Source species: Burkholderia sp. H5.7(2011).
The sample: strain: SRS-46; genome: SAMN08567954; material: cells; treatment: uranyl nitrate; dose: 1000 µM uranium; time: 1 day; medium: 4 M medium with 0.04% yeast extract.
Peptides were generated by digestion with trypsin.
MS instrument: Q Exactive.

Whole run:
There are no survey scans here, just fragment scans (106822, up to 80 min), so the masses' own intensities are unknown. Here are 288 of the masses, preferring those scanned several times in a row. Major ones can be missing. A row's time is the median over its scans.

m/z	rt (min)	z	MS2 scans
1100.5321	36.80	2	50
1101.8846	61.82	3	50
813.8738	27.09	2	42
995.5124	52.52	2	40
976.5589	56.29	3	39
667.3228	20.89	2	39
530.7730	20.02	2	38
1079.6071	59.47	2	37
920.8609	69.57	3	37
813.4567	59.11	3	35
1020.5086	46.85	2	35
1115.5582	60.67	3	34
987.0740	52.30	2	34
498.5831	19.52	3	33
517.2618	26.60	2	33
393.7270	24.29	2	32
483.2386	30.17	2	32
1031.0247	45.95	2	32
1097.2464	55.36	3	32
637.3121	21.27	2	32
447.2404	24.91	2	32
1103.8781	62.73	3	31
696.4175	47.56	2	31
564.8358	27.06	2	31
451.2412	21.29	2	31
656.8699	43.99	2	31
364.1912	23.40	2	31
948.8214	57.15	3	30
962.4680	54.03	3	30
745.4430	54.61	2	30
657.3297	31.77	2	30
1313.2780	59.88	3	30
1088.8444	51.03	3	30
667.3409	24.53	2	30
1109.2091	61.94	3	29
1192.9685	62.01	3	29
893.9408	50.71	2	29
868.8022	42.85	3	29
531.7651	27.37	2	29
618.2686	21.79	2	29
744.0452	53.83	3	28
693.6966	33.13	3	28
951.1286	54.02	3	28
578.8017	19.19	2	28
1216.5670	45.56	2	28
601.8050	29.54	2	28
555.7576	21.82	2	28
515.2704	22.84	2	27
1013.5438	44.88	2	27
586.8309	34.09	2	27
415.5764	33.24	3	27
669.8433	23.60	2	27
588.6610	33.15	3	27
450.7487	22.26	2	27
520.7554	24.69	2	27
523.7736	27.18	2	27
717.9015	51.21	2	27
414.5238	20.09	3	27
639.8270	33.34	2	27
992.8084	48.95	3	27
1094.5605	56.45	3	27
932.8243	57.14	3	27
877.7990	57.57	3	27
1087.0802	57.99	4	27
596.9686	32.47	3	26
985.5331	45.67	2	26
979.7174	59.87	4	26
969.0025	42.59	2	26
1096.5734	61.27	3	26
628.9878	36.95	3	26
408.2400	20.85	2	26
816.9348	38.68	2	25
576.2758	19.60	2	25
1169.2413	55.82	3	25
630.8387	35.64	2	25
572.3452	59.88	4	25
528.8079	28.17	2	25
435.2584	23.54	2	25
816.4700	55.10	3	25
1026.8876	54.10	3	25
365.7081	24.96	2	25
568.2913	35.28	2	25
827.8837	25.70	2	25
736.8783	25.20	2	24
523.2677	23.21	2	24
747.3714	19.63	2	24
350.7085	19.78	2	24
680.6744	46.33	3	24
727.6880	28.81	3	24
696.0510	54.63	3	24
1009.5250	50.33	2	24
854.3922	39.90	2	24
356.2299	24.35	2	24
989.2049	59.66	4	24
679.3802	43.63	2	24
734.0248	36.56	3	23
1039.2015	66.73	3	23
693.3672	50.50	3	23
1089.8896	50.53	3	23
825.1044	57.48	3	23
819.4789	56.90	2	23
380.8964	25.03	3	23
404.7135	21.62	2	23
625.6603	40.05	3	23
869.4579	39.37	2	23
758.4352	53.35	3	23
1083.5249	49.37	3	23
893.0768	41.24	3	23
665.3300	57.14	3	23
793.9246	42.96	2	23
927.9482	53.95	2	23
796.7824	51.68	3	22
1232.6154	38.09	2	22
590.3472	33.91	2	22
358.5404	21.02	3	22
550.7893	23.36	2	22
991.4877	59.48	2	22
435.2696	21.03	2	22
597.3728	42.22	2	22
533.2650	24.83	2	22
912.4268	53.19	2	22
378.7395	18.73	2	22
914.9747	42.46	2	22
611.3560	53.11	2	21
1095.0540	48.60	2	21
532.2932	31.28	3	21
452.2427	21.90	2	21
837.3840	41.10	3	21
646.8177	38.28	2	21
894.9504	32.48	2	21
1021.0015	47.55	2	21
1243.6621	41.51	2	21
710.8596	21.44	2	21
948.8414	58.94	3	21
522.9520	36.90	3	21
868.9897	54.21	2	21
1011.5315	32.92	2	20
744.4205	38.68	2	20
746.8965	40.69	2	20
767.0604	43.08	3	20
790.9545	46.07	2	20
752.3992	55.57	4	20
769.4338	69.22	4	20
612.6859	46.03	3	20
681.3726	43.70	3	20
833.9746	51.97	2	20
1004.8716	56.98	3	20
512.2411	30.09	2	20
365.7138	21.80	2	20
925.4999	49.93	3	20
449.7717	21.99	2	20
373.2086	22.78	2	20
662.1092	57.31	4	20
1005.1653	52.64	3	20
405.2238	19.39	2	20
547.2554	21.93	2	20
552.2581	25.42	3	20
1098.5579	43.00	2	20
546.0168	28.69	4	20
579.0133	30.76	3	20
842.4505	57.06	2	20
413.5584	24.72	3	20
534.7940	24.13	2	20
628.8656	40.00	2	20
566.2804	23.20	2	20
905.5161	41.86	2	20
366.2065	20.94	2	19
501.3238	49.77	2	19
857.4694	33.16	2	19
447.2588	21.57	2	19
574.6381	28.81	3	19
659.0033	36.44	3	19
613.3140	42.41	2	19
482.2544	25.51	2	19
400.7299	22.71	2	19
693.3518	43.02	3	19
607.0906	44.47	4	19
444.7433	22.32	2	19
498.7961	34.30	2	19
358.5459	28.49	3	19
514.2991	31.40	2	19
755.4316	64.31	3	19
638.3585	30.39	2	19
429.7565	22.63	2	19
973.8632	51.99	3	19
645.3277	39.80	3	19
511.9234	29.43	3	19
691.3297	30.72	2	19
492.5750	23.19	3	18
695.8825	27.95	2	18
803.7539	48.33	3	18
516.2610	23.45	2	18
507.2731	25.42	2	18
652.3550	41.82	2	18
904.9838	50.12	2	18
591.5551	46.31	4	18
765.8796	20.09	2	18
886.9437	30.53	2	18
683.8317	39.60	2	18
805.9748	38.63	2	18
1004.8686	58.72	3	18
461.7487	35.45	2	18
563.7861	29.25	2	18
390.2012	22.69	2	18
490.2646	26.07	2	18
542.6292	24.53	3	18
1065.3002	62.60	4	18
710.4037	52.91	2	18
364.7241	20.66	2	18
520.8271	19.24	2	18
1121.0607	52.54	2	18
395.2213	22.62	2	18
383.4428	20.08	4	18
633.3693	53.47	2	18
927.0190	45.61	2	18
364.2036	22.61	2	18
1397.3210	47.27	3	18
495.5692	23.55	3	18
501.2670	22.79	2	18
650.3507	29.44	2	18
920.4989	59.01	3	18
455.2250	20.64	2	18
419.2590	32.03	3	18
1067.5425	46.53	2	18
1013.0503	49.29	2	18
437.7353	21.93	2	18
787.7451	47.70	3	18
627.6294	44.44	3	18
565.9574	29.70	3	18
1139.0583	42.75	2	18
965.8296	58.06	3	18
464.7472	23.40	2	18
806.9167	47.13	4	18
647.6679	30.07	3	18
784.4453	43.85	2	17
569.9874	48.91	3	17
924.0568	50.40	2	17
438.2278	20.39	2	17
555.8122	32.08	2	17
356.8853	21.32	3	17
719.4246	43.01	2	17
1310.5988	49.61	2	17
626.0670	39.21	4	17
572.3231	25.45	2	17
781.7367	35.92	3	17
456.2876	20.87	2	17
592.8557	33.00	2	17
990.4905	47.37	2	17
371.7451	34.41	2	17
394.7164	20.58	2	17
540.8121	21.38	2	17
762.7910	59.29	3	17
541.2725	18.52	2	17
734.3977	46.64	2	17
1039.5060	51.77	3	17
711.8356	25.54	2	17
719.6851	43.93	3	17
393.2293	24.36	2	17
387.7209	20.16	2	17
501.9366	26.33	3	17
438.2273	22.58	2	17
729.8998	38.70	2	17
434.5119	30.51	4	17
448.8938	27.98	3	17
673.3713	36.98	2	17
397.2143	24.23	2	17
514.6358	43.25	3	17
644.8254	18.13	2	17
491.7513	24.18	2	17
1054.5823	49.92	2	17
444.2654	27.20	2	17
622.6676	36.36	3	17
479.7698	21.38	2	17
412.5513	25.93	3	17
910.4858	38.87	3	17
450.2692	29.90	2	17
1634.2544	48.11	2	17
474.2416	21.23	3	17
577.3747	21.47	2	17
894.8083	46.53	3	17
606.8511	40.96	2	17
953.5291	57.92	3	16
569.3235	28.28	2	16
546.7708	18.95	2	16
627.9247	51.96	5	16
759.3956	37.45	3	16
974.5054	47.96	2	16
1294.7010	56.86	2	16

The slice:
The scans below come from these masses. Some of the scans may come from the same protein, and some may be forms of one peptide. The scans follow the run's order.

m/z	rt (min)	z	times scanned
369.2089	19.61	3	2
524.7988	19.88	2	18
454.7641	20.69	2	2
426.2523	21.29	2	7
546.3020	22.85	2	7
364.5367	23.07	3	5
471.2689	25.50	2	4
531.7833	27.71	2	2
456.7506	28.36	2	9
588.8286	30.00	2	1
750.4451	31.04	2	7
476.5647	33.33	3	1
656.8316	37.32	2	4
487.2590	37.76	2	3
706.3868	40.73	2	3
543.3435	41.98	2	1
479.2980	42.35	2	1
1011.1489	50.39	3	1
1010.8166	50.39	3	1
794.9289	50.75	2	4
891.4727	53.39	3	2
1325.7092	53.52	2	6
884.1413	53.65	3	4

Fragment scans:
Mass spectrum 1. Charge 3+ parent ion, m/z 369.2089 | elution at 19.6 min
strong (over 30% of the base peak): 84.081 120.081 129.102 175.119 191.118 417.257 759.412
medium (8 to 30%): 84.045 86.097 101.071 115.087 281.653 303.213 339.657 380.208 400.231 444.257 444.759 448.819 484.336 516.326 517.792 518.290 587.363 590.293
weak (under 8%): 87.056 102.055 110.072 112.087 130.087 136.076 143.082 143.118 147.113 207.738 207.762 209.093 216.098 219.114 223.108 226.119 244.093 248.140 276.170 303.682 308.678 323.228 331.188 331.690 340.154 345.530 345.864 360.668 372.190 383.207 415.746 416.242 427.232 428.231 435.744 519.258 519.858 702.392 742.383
Top hit: AFKD(cam)AVNKR (0.90)
Ions assigned:
84.08 → Imm-K-17
87.06 → Imm-N
112.09 → Imm-R-17
120.08 → Imm-F
175.12 → y1
191.12 → a2
216.10 → int D(cam)A-28
219.11 → b2
244.09 → int D(cam)A
276.17 → int FK
303.21 → y2
345.53 → y8(3+)
372.19 → int KD(cam)A
380.21 → y6(2+)
400.23 → y3-17
417.26 → y3
435.74 → y7-17(2+)
444.26 → y7(2+)
444.76 → y7(2+) 13C
516.33 → y4
517.79 → y8(2+)
518.29 → y8(2+) 13C
519.26 → b4
587.36 → y5
590.29 → b5
742.38 → y6-17
759.41 → y6

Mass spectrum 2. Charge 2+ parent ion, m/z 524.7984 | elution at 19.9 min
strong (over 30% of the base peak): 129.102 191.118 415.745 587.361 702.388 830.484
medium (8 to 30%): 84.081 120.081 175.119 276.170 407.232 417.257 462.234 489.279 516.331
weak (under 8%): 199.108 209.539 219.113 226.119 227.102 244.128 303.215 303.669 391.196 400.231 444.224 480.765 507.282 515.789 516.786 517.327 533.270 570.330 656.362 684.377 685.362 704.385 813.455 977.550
Compared with scan 1, this peptide measures about 57.02 Da lighter. Recurring here: scan 1's b2, y1, y2, y3 and y5. Shifted by that mass, divided by the ion's charge: that scan's b4 to 462.23, b5 to 533.27, y6 to 702.39, y7(2+) to 415.75, y8(2+) to 489.28.
Top hit: AFKDAVNKR (0.99)
Ions assigned:
84.08 → Imm-K-17
120.08 → Imm-F
175.12 → y1
191.12 → a2
219.11 → b2
244.13 → int KD
276.17 → int FK
303.22 → y2
391.20 → int FKD
400.23 → y3-17
407.23 → y7-17(2+)
415.75 → y7(2+)
417.26 → y3
444.22 → b4-18
462.23 → b4
480.77 → y8-17(2+)
489.28 → y8(2+)
515.79 → parent-18(2+)
533.27 → b5
570.33 → y5-17
587.36 → y5
684.38 → y6-18
685.36 → y6-17
702.39 → y6
813.46 → y7-17
830.48 → y7
977.55 → y8

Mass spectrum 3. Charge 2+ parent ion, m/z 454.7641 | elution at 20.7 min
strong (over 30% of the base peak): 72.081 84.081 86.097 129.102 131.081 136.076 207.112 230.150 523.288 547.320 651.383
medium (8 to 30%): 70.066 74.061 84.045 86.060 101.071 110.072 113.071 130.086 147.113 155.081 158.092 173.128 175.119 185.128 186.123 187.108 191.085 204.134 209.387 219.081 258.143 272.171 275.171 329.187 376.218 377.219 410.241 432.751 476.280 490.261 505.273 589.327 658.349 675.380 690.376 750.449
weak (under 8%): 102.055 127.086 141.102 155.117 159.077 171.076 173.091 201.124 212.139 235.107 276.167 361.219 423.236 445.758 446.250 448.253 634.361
Top hit: (cam)-TVKFTAGK (0.85)
Ions assigned:
72.08 → Imm-V
74.06 → Imm-T
84.08 → Imm-K-17
129.10 → y1-18
130.09 → y1-17
131.08 → a1
147.11 → y1
159.08 → b1
186.12 → y2-18
187.11 → y2-17
204.13 → y2
230.15 → a2
258.14 → b2
275.17 → y3
376.22 → y4
377.22 → int KFT
445.76 → parent-18(2+)
446.25 → parent-17(2+)
448.25 → int KFTA
505.27 → y5-18
523.29 → y5
634.36 → b5
651.38 → y6
750.45 → y7

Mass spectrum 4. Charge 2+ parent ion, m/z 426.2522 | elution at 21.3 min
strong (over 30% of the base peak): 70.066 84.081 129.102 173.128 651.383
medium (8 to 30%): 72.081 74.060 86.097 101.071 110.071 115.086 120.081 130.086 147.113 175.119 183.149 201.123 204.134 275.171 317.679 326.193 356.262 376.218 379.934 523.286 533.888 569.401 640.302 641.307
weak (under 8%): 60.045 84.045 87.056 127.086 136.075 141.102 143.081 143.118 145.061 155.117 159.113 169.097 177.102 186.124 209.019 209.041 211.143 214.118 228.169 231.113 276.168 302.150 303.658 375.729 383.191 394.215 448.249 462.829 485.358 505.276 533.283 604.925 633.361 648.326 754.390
Compared with scan 3, this peptide measures about 57.02 Da lighter. Shared peaks include that scan's y1, y2, y3, y4, y5 and y6. Shifted by that mass: that scan's b2 to 201.12.
Top hit: TVKFTAGK (0.99)
Ions assigned:
72.08 → Imm-V
74.06 → a1
84.08 → Imm-K-17
120.08 → Imm-F
129.10 → y1-18
130.09 → y1-17
147.11 → y1
173.13 → a2
186.12 → y2-18
201.12 → b2
204.13 → y2
228.17 → int VK
275.17 → y3
276.17 → int KF
317.68 → y6-17(2+)
326.19 → y6(2+)
375.73 → y7(2+)
376.22 → y4
505.28 → y5-18
523.29 → y5
651.38 → y6

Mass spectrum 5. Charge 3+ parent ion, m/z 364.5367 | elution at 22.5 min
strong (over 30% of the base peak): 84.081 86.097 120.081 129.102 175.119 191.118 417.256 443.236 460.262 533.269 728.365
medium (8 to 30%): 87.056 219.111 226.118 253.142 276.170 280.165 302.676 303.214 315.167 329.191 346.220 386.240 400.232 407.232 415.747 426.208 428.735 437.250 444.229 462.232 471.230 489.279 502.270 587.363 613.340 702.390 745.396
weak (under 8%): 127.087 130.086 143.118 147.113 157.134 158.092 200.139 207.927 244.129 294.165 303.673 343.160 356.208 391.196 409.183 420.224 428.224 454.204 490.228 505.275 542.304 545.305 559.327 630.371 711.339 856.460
Against scan 1, this peptide measures about 14.02 Da lighter. Recurring here: that scan's b2 and y1. Moved by the same mass, divided by the ion's charge: scan 1's y6 to 745.40, y7(2+) to 437.25.
Top hit: AFKDAVNK(carb)R (0.85)
Ions assigned:
84.08 → Imm-K-17
87.06 → Imm-N
120.08 → Imm-F
158.09 → y1-17
175.12 → y1
191.12 → a2
219.11 → b2
244.13 → int KD
276.17 → int FK
280.17 → y4(2+)
315.17 → int KDA
329.19 → b3-18
346.22 → y2
391.20 → int FKD
428.74 → y7-17(2+)
437.25 → y7(2+)
443.24 → y3-17
444.23 → b4-18
460.26 → y3
462.23 → b4
502.27 → y8-17(2+)
505.28 → a5
533.27 → b5
542.30 → y4-17
559.33 → y4
613.34 → y5-17
630.37 → y5
728.37 → b7-18
745.40 → y6
856.46 → y7-17

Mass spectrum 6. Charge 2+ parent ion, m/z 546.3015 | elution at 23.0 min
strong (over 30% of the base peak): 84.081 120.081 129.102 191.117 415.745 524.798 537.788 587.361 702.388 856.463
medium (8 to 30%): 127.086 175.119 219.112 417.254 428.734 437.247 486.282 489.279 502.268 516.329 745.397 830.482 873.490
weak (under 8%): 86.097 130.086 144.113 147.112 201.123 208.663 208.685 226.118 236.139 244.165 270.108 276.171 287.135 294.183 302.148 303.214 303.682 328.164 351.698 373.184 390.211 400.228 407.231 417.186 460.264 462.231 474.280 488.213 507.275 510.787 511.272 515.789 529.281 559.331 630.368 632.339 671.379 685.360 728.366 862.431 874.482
The same neutral mass as scan 5, in a different charge state and at about the same time. A modification may sit on another residue here, which would move the fragments between the two sites. Recurring here: scan 5's b2, y1 and y7(2+).
Top hit: AFK(carb)DAVNKR (0.90)
Ions assigned:
84.08 → Imm-K-17
120.08 → Imm-F
175.12 → y1
191.12 → a2
219.11 → b2
287.14 → int K(carb)D
294.18 → y5(2+)
303.21 → y2
351.70 → y6(2+)
373.18 → b3-17
390.21 → b3
400.23 → y3-17
417.25 → y3
428.73 → y7-17(2+)
437.25 → y7(2+)
488.21 → b4-17
502.27 → y8-17(2+)
510.79 → y8(2+)
516.33 → y4
537.79 → parent-17(2+)
587.36 → y5
685.36 → y6-17
702.39 → y6
856.46 → y7-17
873.49 → y7

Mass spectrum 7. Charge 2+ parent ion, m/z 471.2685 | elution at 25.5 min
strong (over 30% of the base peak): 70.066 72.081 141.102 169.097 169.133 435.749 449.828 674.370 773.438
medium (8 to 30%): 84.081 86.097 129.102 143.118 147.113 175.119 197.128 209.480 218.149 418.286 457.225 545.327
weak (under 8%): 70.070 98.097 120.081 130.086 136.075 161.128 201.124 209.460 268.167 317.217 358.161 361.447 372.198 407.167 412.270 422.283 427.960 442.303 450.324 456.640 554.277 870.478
Top hit: APVEEVVAK (0.99)
Ions assigned:
70.07 → Imm-P
72.08 → Imm-V
84.08 → Imm-K-17
129.10 → y1-18
130.09 → y1-17
141.10 → a2
147.11 → y1
169.10 → b2
169.13 → int PV-28
197.13 → int PV
201.12 → y2-17
218.15 → y2
268.17 → b3
317.22 → y3
358.16 → int VEE
435.75 → y8(2+)
457.23 → int VEEV
545.33 → y5
554.28 → int PVEEV
674.37 → y6
773.44 → y7

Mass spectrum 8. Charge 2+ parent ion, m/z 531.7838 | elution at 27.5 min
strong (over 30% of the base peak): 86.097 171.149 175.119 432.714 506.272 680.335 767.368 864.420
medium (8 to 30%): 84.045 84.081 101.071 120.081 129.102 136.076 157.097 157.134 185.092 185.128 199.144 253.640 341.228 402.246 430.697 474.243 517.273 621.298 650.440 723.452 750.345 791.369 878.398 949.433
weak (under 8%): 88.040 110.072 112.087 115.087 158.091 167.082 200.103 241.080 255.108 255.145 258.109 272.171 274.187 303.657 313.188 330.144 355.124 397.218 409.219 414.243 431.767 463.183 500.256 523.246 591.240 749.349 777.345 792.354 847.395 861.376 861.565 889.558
Top hit: VVPSYDQVR (0.99)
Ions assigned:
84.05 → Imm-Q-17
88.04 → Imm-D
101.07 → Imm-Q
112.09 → Imm-R-17
136.08 → Imm-Y
157.10 → int PS-28
158.09 → y1-17
167.08 → int PS-18
171.15 → a2
175.12 → y1
185.09 → int PS
199.14 → b2
274.19 → y2
402.25 → y3
432.71 → y7(2+)
463.18 → int PSYD
517.27 → y4
591.24 → int PSYDQ
680.34 → y5
750.35 → y6-17
767.37 → y6
847.40 → y7-17
864.42 → y7
Probable second peptide in the scan: LAQEDPSFR/2 at m/z 531.76, with b2 185.13, b3 313.19, y3 409.22, y4 506.27, y5 621.30, y7 878.40, y8 949.43

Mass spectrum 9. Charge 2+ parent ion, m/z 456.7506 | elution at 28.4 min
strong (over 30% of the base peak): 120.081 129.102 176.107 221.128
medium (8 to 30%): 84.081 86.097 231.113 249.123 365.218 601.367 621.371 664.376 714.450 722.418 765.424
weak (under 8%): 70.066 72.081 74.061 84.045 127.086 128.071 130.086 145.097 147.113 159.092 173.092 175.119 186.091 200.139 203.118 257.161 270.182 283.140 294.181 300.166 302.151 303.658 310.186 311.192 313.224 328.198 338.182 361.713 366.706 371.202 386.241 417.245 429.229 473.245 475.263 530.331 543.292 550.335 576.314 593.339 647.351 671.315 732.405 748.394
Top hit: FTAGK(carb)AFK (0.90)
Ions assigned:
74.06 → Imm-T
84.08 → Imm-K-17
120.08 → Imm-F
129.10 → y1-18
130.09 → y1-17
145.10 → int TA-28
147.11 → y1
173.09 → int TA
221.13 → a2
231.11 → b2-18
249.12 → b2
294.18 → y2
300.17 → int AGK(carb)
302.15 → b3-18
365.22 → y3
371.20 → int AGK(carb)A
576.31 → y5-17
593.34 → y5
647.35 → y6-17
664.38 → y6
748.39 → y7-17
765.42 → y7

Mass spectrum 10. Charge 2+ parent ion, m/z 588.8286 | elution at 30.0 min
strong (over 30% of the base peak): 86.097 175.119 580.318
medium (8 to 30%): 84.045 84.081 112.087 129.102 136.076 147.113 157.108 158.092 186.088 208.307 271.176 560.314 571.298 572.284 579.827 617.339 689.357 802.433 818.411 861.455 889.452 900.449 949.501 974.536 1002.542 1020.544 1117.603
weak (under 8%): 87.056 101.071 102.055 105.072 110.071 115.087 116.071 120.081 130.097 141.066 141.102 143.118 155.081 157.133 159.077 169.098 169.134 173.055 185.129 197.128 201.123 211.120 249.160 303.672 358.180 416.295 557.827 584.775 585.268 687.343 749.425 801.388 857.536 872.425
Top hit: RAFIESNALR (0.99)
Ions assigned:
84.05 → Imm-E-18
86.10 → Imm-L/I
87.06 → Imm-N
102.06 → Imm-E
112.09 → Imm-R-17
120.08 → Imm-F
157.11 → y1-18
157.13 → int AL-28
158.09 → y1-17
175.12 → y1
185.13 → int AL
186.09 → int NA
211.12 → b2-17
271.18 → y2-17
560.31 → y5
579.83 → parent-18(2+)
580.32 → parent-17(2+)
617.34 → b5
687.34 → b6-17
689.36 → y6
801.39 → b7-17
802.43 → y7
818.41 → b7
861.46 → a8
872.43 → b8-17
889.45 → b8
949.50 → y8
974.54 → a9
1002.54 → b9
1020.54 → y9

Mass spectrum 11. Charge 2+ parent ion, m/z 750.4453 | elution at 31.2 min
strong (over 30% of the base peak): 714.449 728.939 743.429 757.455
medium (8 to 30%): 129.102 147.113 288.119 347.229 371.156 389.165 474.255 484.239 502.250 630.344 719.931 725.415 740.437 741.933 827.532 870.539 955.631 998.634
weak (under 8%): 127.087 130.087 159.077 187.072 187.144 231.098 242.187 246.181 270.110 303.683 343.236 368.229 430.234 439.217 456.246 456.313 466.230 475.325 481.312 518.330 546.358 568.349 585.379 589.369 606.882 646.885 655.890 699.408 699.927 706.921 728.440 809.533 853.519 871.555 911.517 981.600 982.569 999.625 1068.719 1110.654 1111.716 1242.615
Top hit: TGETIKIPAAK(carb)TVK (0.90)
Ions assigned:
129.10 → y1-18
130.09 → y1-17
147.11 → y1
159.08 → b2
187.07 → int GE
231.10 → int ET
242.19 → int IK
246.18 → y2
270.11 → b3-18
288.12 → b3
343.24 → int TIK
347.23 → y3
371.16 → b4-18
389.17 → b4
474.26 → a5
484.24 → b5-18
502.25 → b5
518.33 → y4
589.37 → y5
606.88 → y11(2+)
630.34 → b6
725.42 → b7-18
741.93 → parent-17(2+)
743.43 → b7
757.46 → y7
853.52 → y8-17
870.54 → y8
911.52 → b9
981.60 → y9-17
998.63 → y9
1111.72 → y10

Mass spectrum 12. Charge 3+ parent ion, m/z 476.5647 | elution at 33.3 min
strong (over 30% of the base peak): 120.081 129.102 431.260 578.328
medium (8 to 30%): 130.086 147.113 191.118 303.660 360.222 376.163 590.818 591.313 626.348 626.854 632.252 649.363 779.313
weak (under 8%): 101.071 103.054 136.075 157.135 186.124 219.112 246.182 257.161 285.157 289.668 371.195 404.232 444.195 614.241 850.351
Top hit: SGKEDDFAFAGGVK (0.99)
Ions assigned:
120.08 → Imm-F
129.10 → y1-18
130.09 → y1-17
147.11 → y1
186.12 → int GK
191.12 → int FA-28
219.11 → int FA
246.18 → y2
285.16 → int AGGV
289.67 → y6(2+)
360.22 → y4
431.26 → y5
578.33 → y6
614.24 → b6-18
632.25 → b6
649.36 → y7
779.31 → b7
850.35 → b8

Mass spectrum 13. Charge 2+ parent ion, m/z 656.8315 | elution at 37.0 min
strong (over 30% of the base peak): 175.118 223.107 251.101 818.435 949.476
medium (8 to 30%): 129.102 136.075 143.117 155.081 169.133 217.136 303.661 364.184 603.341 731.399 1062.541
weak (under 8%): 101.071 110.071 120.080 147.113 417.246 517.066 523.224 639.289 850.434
Top hit: SYLMSQSVIER (0.99)
Ions assigned:
101.07 → Imm-Q
136.08 → Imm-Y
175.12 → y1
223.11 → a2
251.10 → b2
364.18 → b3
417.25 → y3
603.34 → y5
731.40 → y6
818.44 → y7
949.48 → y8
1062.54 → y9

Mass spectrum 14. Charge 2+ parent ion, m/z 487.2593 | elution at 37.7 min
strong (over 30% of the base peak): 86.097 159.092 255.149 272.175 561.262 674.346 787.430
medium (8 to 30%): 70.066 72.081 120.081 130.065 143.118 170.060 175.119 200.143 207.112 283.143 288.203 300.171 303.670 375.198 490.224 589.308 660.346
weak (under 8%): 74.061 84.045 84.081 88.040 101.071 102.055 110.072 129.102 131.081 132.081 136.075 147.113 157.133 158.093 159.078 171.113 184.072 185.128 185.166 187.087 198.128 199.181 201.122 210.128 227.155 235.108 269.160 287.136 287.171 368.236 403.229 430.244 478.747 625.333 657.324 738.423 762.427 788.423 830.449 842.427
Top hit: WLLADAER (0.99)
Ions assigned:
84.05 → Imm-E-18
86.10 → Imm-L/I
88.04 → Imm-D
102.06 → Imm-E
157.13 → int LA-28
158.09 → y1-17
159.09 → Imm-W
175.12 → y1
185.13 → int LA
272.18 → a2
287.14 → y2-17
300.17 → b2
375.20 → y3
478.75 → parent-17(2+)
490.22 → y4
561.26 → y5
657.32 → y6-17
674.35 → y6
787.43 → y7
Probable second peptide in the scan: GSGIAWDLR/2 at m/z 487.76, with y2 288.20, y3 403.23, y4 589.31, y5 660.35, y7 830.45

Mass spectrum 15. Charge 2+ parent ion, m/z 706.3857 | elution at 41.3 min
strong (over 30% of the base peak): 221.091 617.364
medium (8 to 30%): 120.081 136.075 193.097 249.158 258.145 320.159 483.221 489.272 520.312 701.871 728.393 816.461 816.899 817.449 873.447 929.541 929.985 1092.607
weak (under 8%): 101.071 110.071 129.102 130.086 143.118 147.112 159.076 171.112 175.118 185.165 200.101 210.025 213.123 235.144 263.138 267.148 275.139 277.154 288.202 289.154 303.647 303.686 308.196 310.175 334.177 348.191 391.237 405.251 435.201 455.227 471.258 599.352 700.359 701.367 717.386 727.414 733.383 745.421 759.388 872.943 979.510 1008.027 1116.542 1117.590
Top hit: GYVYIAQPPLYK (0.99)
Ions assigned:
101.07 → Imm-Q
129.10 → y1-18
130.09 → y1-17
136.08 → Imm-Y
147.11 → y1
193.10 → a2
200.10 → int AQ
221.09 → b2
235.14 → int YV-28
249.16 → int YI-28
263.14 → int YV
277.15 → int YI
308.20 → int PPL
310.18 → y2
320.16 → b3
348.19 → int YIA
405.25 → y3-18
455.23 → a4
471.26 → int PPLY
483.22 → b4
520.31 → y4
617.36 → y5
728.39 → y6-17
745.42 → y6
816.46 → y7
929.54 → y8
1092.61 → y9

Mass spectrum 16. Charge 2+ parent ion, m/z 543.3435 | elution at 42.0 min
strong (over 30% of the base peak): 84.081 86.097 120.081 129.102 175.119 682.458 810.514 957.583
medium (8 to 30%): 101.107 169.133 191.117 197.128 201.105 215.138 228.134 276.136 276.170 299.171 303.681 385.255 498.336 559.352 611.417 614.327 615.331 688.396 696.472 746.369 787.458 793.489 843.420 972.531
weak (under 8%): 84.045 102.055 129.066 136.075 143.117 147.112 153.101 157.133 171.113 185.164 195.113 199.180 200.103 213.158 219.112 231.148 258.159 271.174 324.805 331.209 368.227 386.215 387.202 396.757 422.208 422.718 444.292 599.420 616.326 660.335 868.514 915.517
Top hit: KFQAILPLR (0.99)
Ions assigned:
84.05 → Imm-Q-17
84.08 → Imm-K-17
86.10 → Imm-L/I
101.11 → a1
120.08 → Imm-F
175.12 → y1
200.10 → int QA
258.16 → b2-18
271.17 → y2-17
276.17 → b2
368.23 → y3-17
385.26 → y3
386.22 → b3-18
387.20 → b3-17
498.34 → y4
611.42 → y5
682.46 → y6
793.49 → y7-17
810.51 → y7
957.58 → y8
Probable second peptide in the scan: LGGAVEGILTR/2 at m/z 543.32, with b2 171.11, b3 228.13, b4 299.17, y5 559.35, y6 688.40, y7 787.46, y9 915.52

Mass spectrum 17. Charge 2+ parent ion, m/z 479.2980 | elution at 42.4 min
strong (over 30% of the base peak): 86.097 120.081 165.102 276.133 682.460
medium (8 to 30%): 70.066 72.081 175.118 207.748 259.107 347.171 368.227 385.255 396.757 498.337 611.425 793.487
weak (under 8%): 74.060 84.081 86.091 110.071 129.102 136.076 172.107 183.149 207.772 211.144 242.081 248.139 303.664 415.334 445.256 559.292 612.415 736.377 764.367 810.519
Against scan 16, this peptide measures about 128.09 Da lighter. Shared peaks include scan 16's y1, y3, y4, y5, y6 and y7.
Top hit: FQAILPLR (0.99)
Ions assigned:
70.07 → Imm-P
86.10 → Imm-L/I
120.08 → Imm-F
175.12 → y1
183.15 → int LP-28
211.14 → int LP
248.14 → a2
259.11 → b2-17
276.13 → b2
347.17 → b3
368.23 → y3-17
385.26 → y3
498.34 → y4
611.43 → y5
682.46 → y6
793.49 → y7-17
810.52 → y7

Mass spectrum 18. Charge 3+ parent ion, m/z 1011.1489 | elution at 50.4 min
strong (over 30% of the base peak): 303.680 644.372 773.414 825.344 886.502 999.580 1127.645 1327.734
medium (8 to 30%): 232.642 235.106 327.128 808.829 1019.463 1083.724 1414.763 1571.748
Top hit: SEQHNTQPDNSSYGASSIQILEGLEAVR with an M+1 precursor (0.75); SEQHNTQPDN(deam)SSYGASSIQILEGLEAVR (0.15)
The 1 Da shift has two readings: isotope or deamidation.
Ions assigned (first sequence):
327.13 → b3-18
644.37 → y6
773.41 → y7
808.83 → b15(2+)
825.34 → b7
886.50 → y8
999.58 → y9
1127.65 → y10
1327.73 → y12
1414.76 → y13

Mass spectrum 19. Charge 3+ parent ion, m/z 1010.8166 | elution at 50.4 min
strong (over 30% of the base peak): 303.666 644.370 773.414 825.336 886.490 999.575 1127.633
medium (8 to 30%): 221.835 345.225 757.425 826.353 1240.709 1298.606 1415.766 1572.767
Top hit: SEQHNTQPDNSSYGASSIQILEGLEAVR (0.90)
Ions assigned:
345.23 → y3
644.37 → y6
773.41 → y7
825.34 → b7
886.49 → y8
999.58 → y9
1127.63 → y10
1240.71 → y11

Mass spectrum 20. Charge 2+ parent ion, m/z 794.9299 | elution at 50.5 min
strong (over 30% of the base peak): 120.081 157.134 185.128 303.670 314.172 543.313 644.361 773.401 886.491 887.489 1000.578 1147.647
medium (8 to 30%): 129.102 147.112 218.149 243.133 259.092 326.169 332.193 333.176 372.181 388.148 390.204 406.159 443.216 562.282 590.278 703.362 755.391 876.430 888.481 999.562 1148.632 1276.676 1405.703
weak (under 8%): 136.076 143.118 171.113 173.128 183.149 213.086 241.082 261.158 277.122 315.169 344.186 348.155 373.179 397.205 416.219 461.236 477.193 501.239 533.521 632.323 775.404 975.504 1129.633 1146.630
Top hit: ALEEFLLETPIDAK (0.50); ALEEFLLETPLDAK (0.50)
These differ only by I and L, which have the same mass.
Ions assigned (first sequence):
120.08 → Imm-F
129.10 → y1-18
147.11 → y1
157.13 → a2
185.13 → b2
218.15 → y2
241.08 → int EE-18
243.13 → int LE
259.09 → int EE
261.16 → int FL
314.17 → b3
315.17 → y3-18
326.17 → int PID
333.18 → y3
388.15 → int EEF-18
390.20 → int EFL
397.21 → int PIDA
406.16 → int EEF
443.22 → b4
543.31 → y5
562.28 → a5
590.28 → b5
644.36 → y6
703.36 → b6
755.39 → y7-18
773.40 → y7
886.49 → y8
999.56 → y9
1146.63 → y10

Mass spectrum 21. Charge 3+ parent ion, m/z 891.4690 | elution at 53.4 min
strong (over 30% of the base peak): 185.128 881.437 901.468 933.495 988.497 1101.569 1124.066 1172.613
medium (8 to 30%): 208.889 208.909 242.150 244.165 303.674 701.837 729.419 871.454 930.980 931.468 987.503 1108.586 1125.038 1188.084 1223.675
Top hit: LALQGSELVPGENAAVISGDALGELAR plus a sodium ion in place of a proton (+21.982 Da), site not determined (0.40)
Ions assigned:
185.13 → b2
242.15 → int LQ
729.42 → y7
881.44 → y18(2+)
901.47 → y9
930.98 → y19(2+)
987.50 → y20(2+)
988.50 → y10
1101.57 → y11
1124.07 → y23(2+)
1188.08 → y24(2+)

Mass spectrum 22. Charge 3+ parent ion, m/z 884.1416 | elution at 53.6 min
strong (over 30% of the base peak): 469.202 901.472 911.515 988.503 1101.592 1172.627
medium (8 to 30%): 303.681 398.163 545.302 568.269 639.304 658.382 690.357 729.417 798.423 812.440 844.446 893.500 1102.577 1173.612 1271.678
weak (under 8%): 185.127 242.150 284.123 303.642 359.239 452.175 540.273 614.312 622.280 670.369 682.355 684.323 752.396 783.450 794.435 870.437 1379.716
Top hit: LALQGSELVPGENAAVISGDALGELAR (0.90)
Ions assigned:
185.13 → b2
242.15 → int LQ
284.12 → int PGE
359.24 → y3
398.16 → int PGEN
469.20 → int PGENA
545.30 → y5
658.38 → y6
729.42 → y7
794.44 → b8-18
812.44 → b8
844.45 → y8
870.44 → y18(2+)
893.50 → b9-18
901.47 → y9
911.52 → b9
988.50 → y10
1101.59 → y11
1271.68 → y13
1379.72 → b14

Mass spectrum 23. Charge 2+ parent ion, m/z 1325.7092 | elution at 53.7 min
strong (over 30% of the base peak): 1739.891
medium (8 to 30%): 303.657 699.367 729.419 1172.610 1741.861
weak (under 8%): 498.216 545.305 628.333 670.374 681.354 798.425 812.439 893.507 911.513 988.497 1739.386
The same neutral mass as scan 22, in a different charge state and at about the same time. The peaks in common include that scan's b8, b9, y5, y7 and y10.
Top hit: LALQGSELVPGENAAVISGDALGELAR (0.60)
Ions assigned:
545.31 → y5
681.35 → b7-18
699.37 → b7
729.42 → y7
812.44 → b8
893.51 → b9-18
911.51 → b9
988.50 → y10
1739.89 → y18

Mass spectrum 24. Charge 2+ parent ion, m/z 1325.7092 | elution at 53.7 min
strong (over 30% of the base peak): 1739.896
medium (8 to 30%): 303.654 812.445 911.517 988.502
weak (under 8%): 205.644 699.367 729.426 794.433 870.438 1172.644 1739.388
The same neutral mass as scan 22, in a different charge state and at about the same time. Shared peaks include scan 22's b8, b9, y7, y10 and y18(2+).
Top hit: LALQGSELVPGENAAVISGDALGELAR (0.60)
Ions assigned:
699.37 → b7
729.43 → y7
794.43 → b8-18
812.45 → b8
870.44 → y18(2+)
911.52 → b9
988.50 → y10
1739.90 → y18

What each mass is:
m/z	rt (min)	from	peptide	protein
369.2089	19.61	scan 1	AFKD(cam)AVNKR	hupB
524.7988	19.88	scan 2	AFKDAVNKR	hupB
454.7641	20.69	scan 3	(cam)-TVKFTAGK	hupB
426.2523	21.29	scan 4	TVKFTAGK	hupB
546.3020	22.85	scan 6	AFK(carb)DAVNKR	hupB
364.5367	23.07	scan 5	AFKDAVNK(carb)R	hupB
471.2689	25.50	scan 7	APVEEVVAK	gyrB
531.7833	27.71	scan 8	VVPSYDQVR	a variant or close relative of gyrB
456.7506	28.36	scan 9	FTAGK(carb)AFK	hupB
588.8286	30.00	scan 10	RAFIESNALR	gyrB
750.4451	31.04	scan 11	TGETIKIPAAK(carb)TVK	hupB
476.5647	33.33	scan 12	SGKEDDFAFAGGVK	gyrB
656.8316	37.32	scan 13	SYLMSQSVIER	a variant or close relative of gyrB
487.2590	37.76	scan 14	WLLADAER	gyrB
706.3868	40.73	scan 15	GYVYIAQPPLYK	gyrB
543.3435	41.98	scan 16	KFQAILPLR	gyrB
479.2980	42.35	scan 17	FQAILPLR	gyrB
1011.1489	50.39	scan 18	SEQHNTQPDNSSYGASSIQILEGLEAVR with an M+1 precursor (uncertain)	a variant or close relative of gyrB
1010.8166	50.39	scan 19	SEQHNTQPDNSSYGASSIQILEGLEAVR	a variant or close relative of gyrB
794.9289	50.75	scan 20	ALEEFLLETPIDAK (I or L uncertain)	gyrB
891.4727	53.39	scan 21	LALQGSELVPGENAAVISGDALGELAR and a sodium ion in place of a proton (+21.982 Da), position not fixed by the fragments (only a guess)	gyrB, if the peptide is right
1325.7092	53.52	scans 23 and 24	LALQGSELVPGENAAVISGDALGELAR (uncertain)	gyrB, if the peptide is right
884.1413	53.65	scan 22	LALQGSELVPGENAAVISGDALGELAR	gyrB

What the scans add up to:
- Scans 1, 2, 3, 4, 5, 6, 9 and 11: 4 peptides of Bacterial DNA-binding family protein (hupB, A0A081V8L5, Burkholderia cepacia). These scans cover residues 65-92 of its 92 residues.
- Scans 7, 8, 10, 12, 13, 14, 15, 16, 17, 18, 19, 20 and 22: 12 peptides of DNA gyrase subunit B (gyrB, A0A2S8J4U2, Burkholderia cepacia) or of its close relatives. Scans 21, 23 and 24 may belong here too.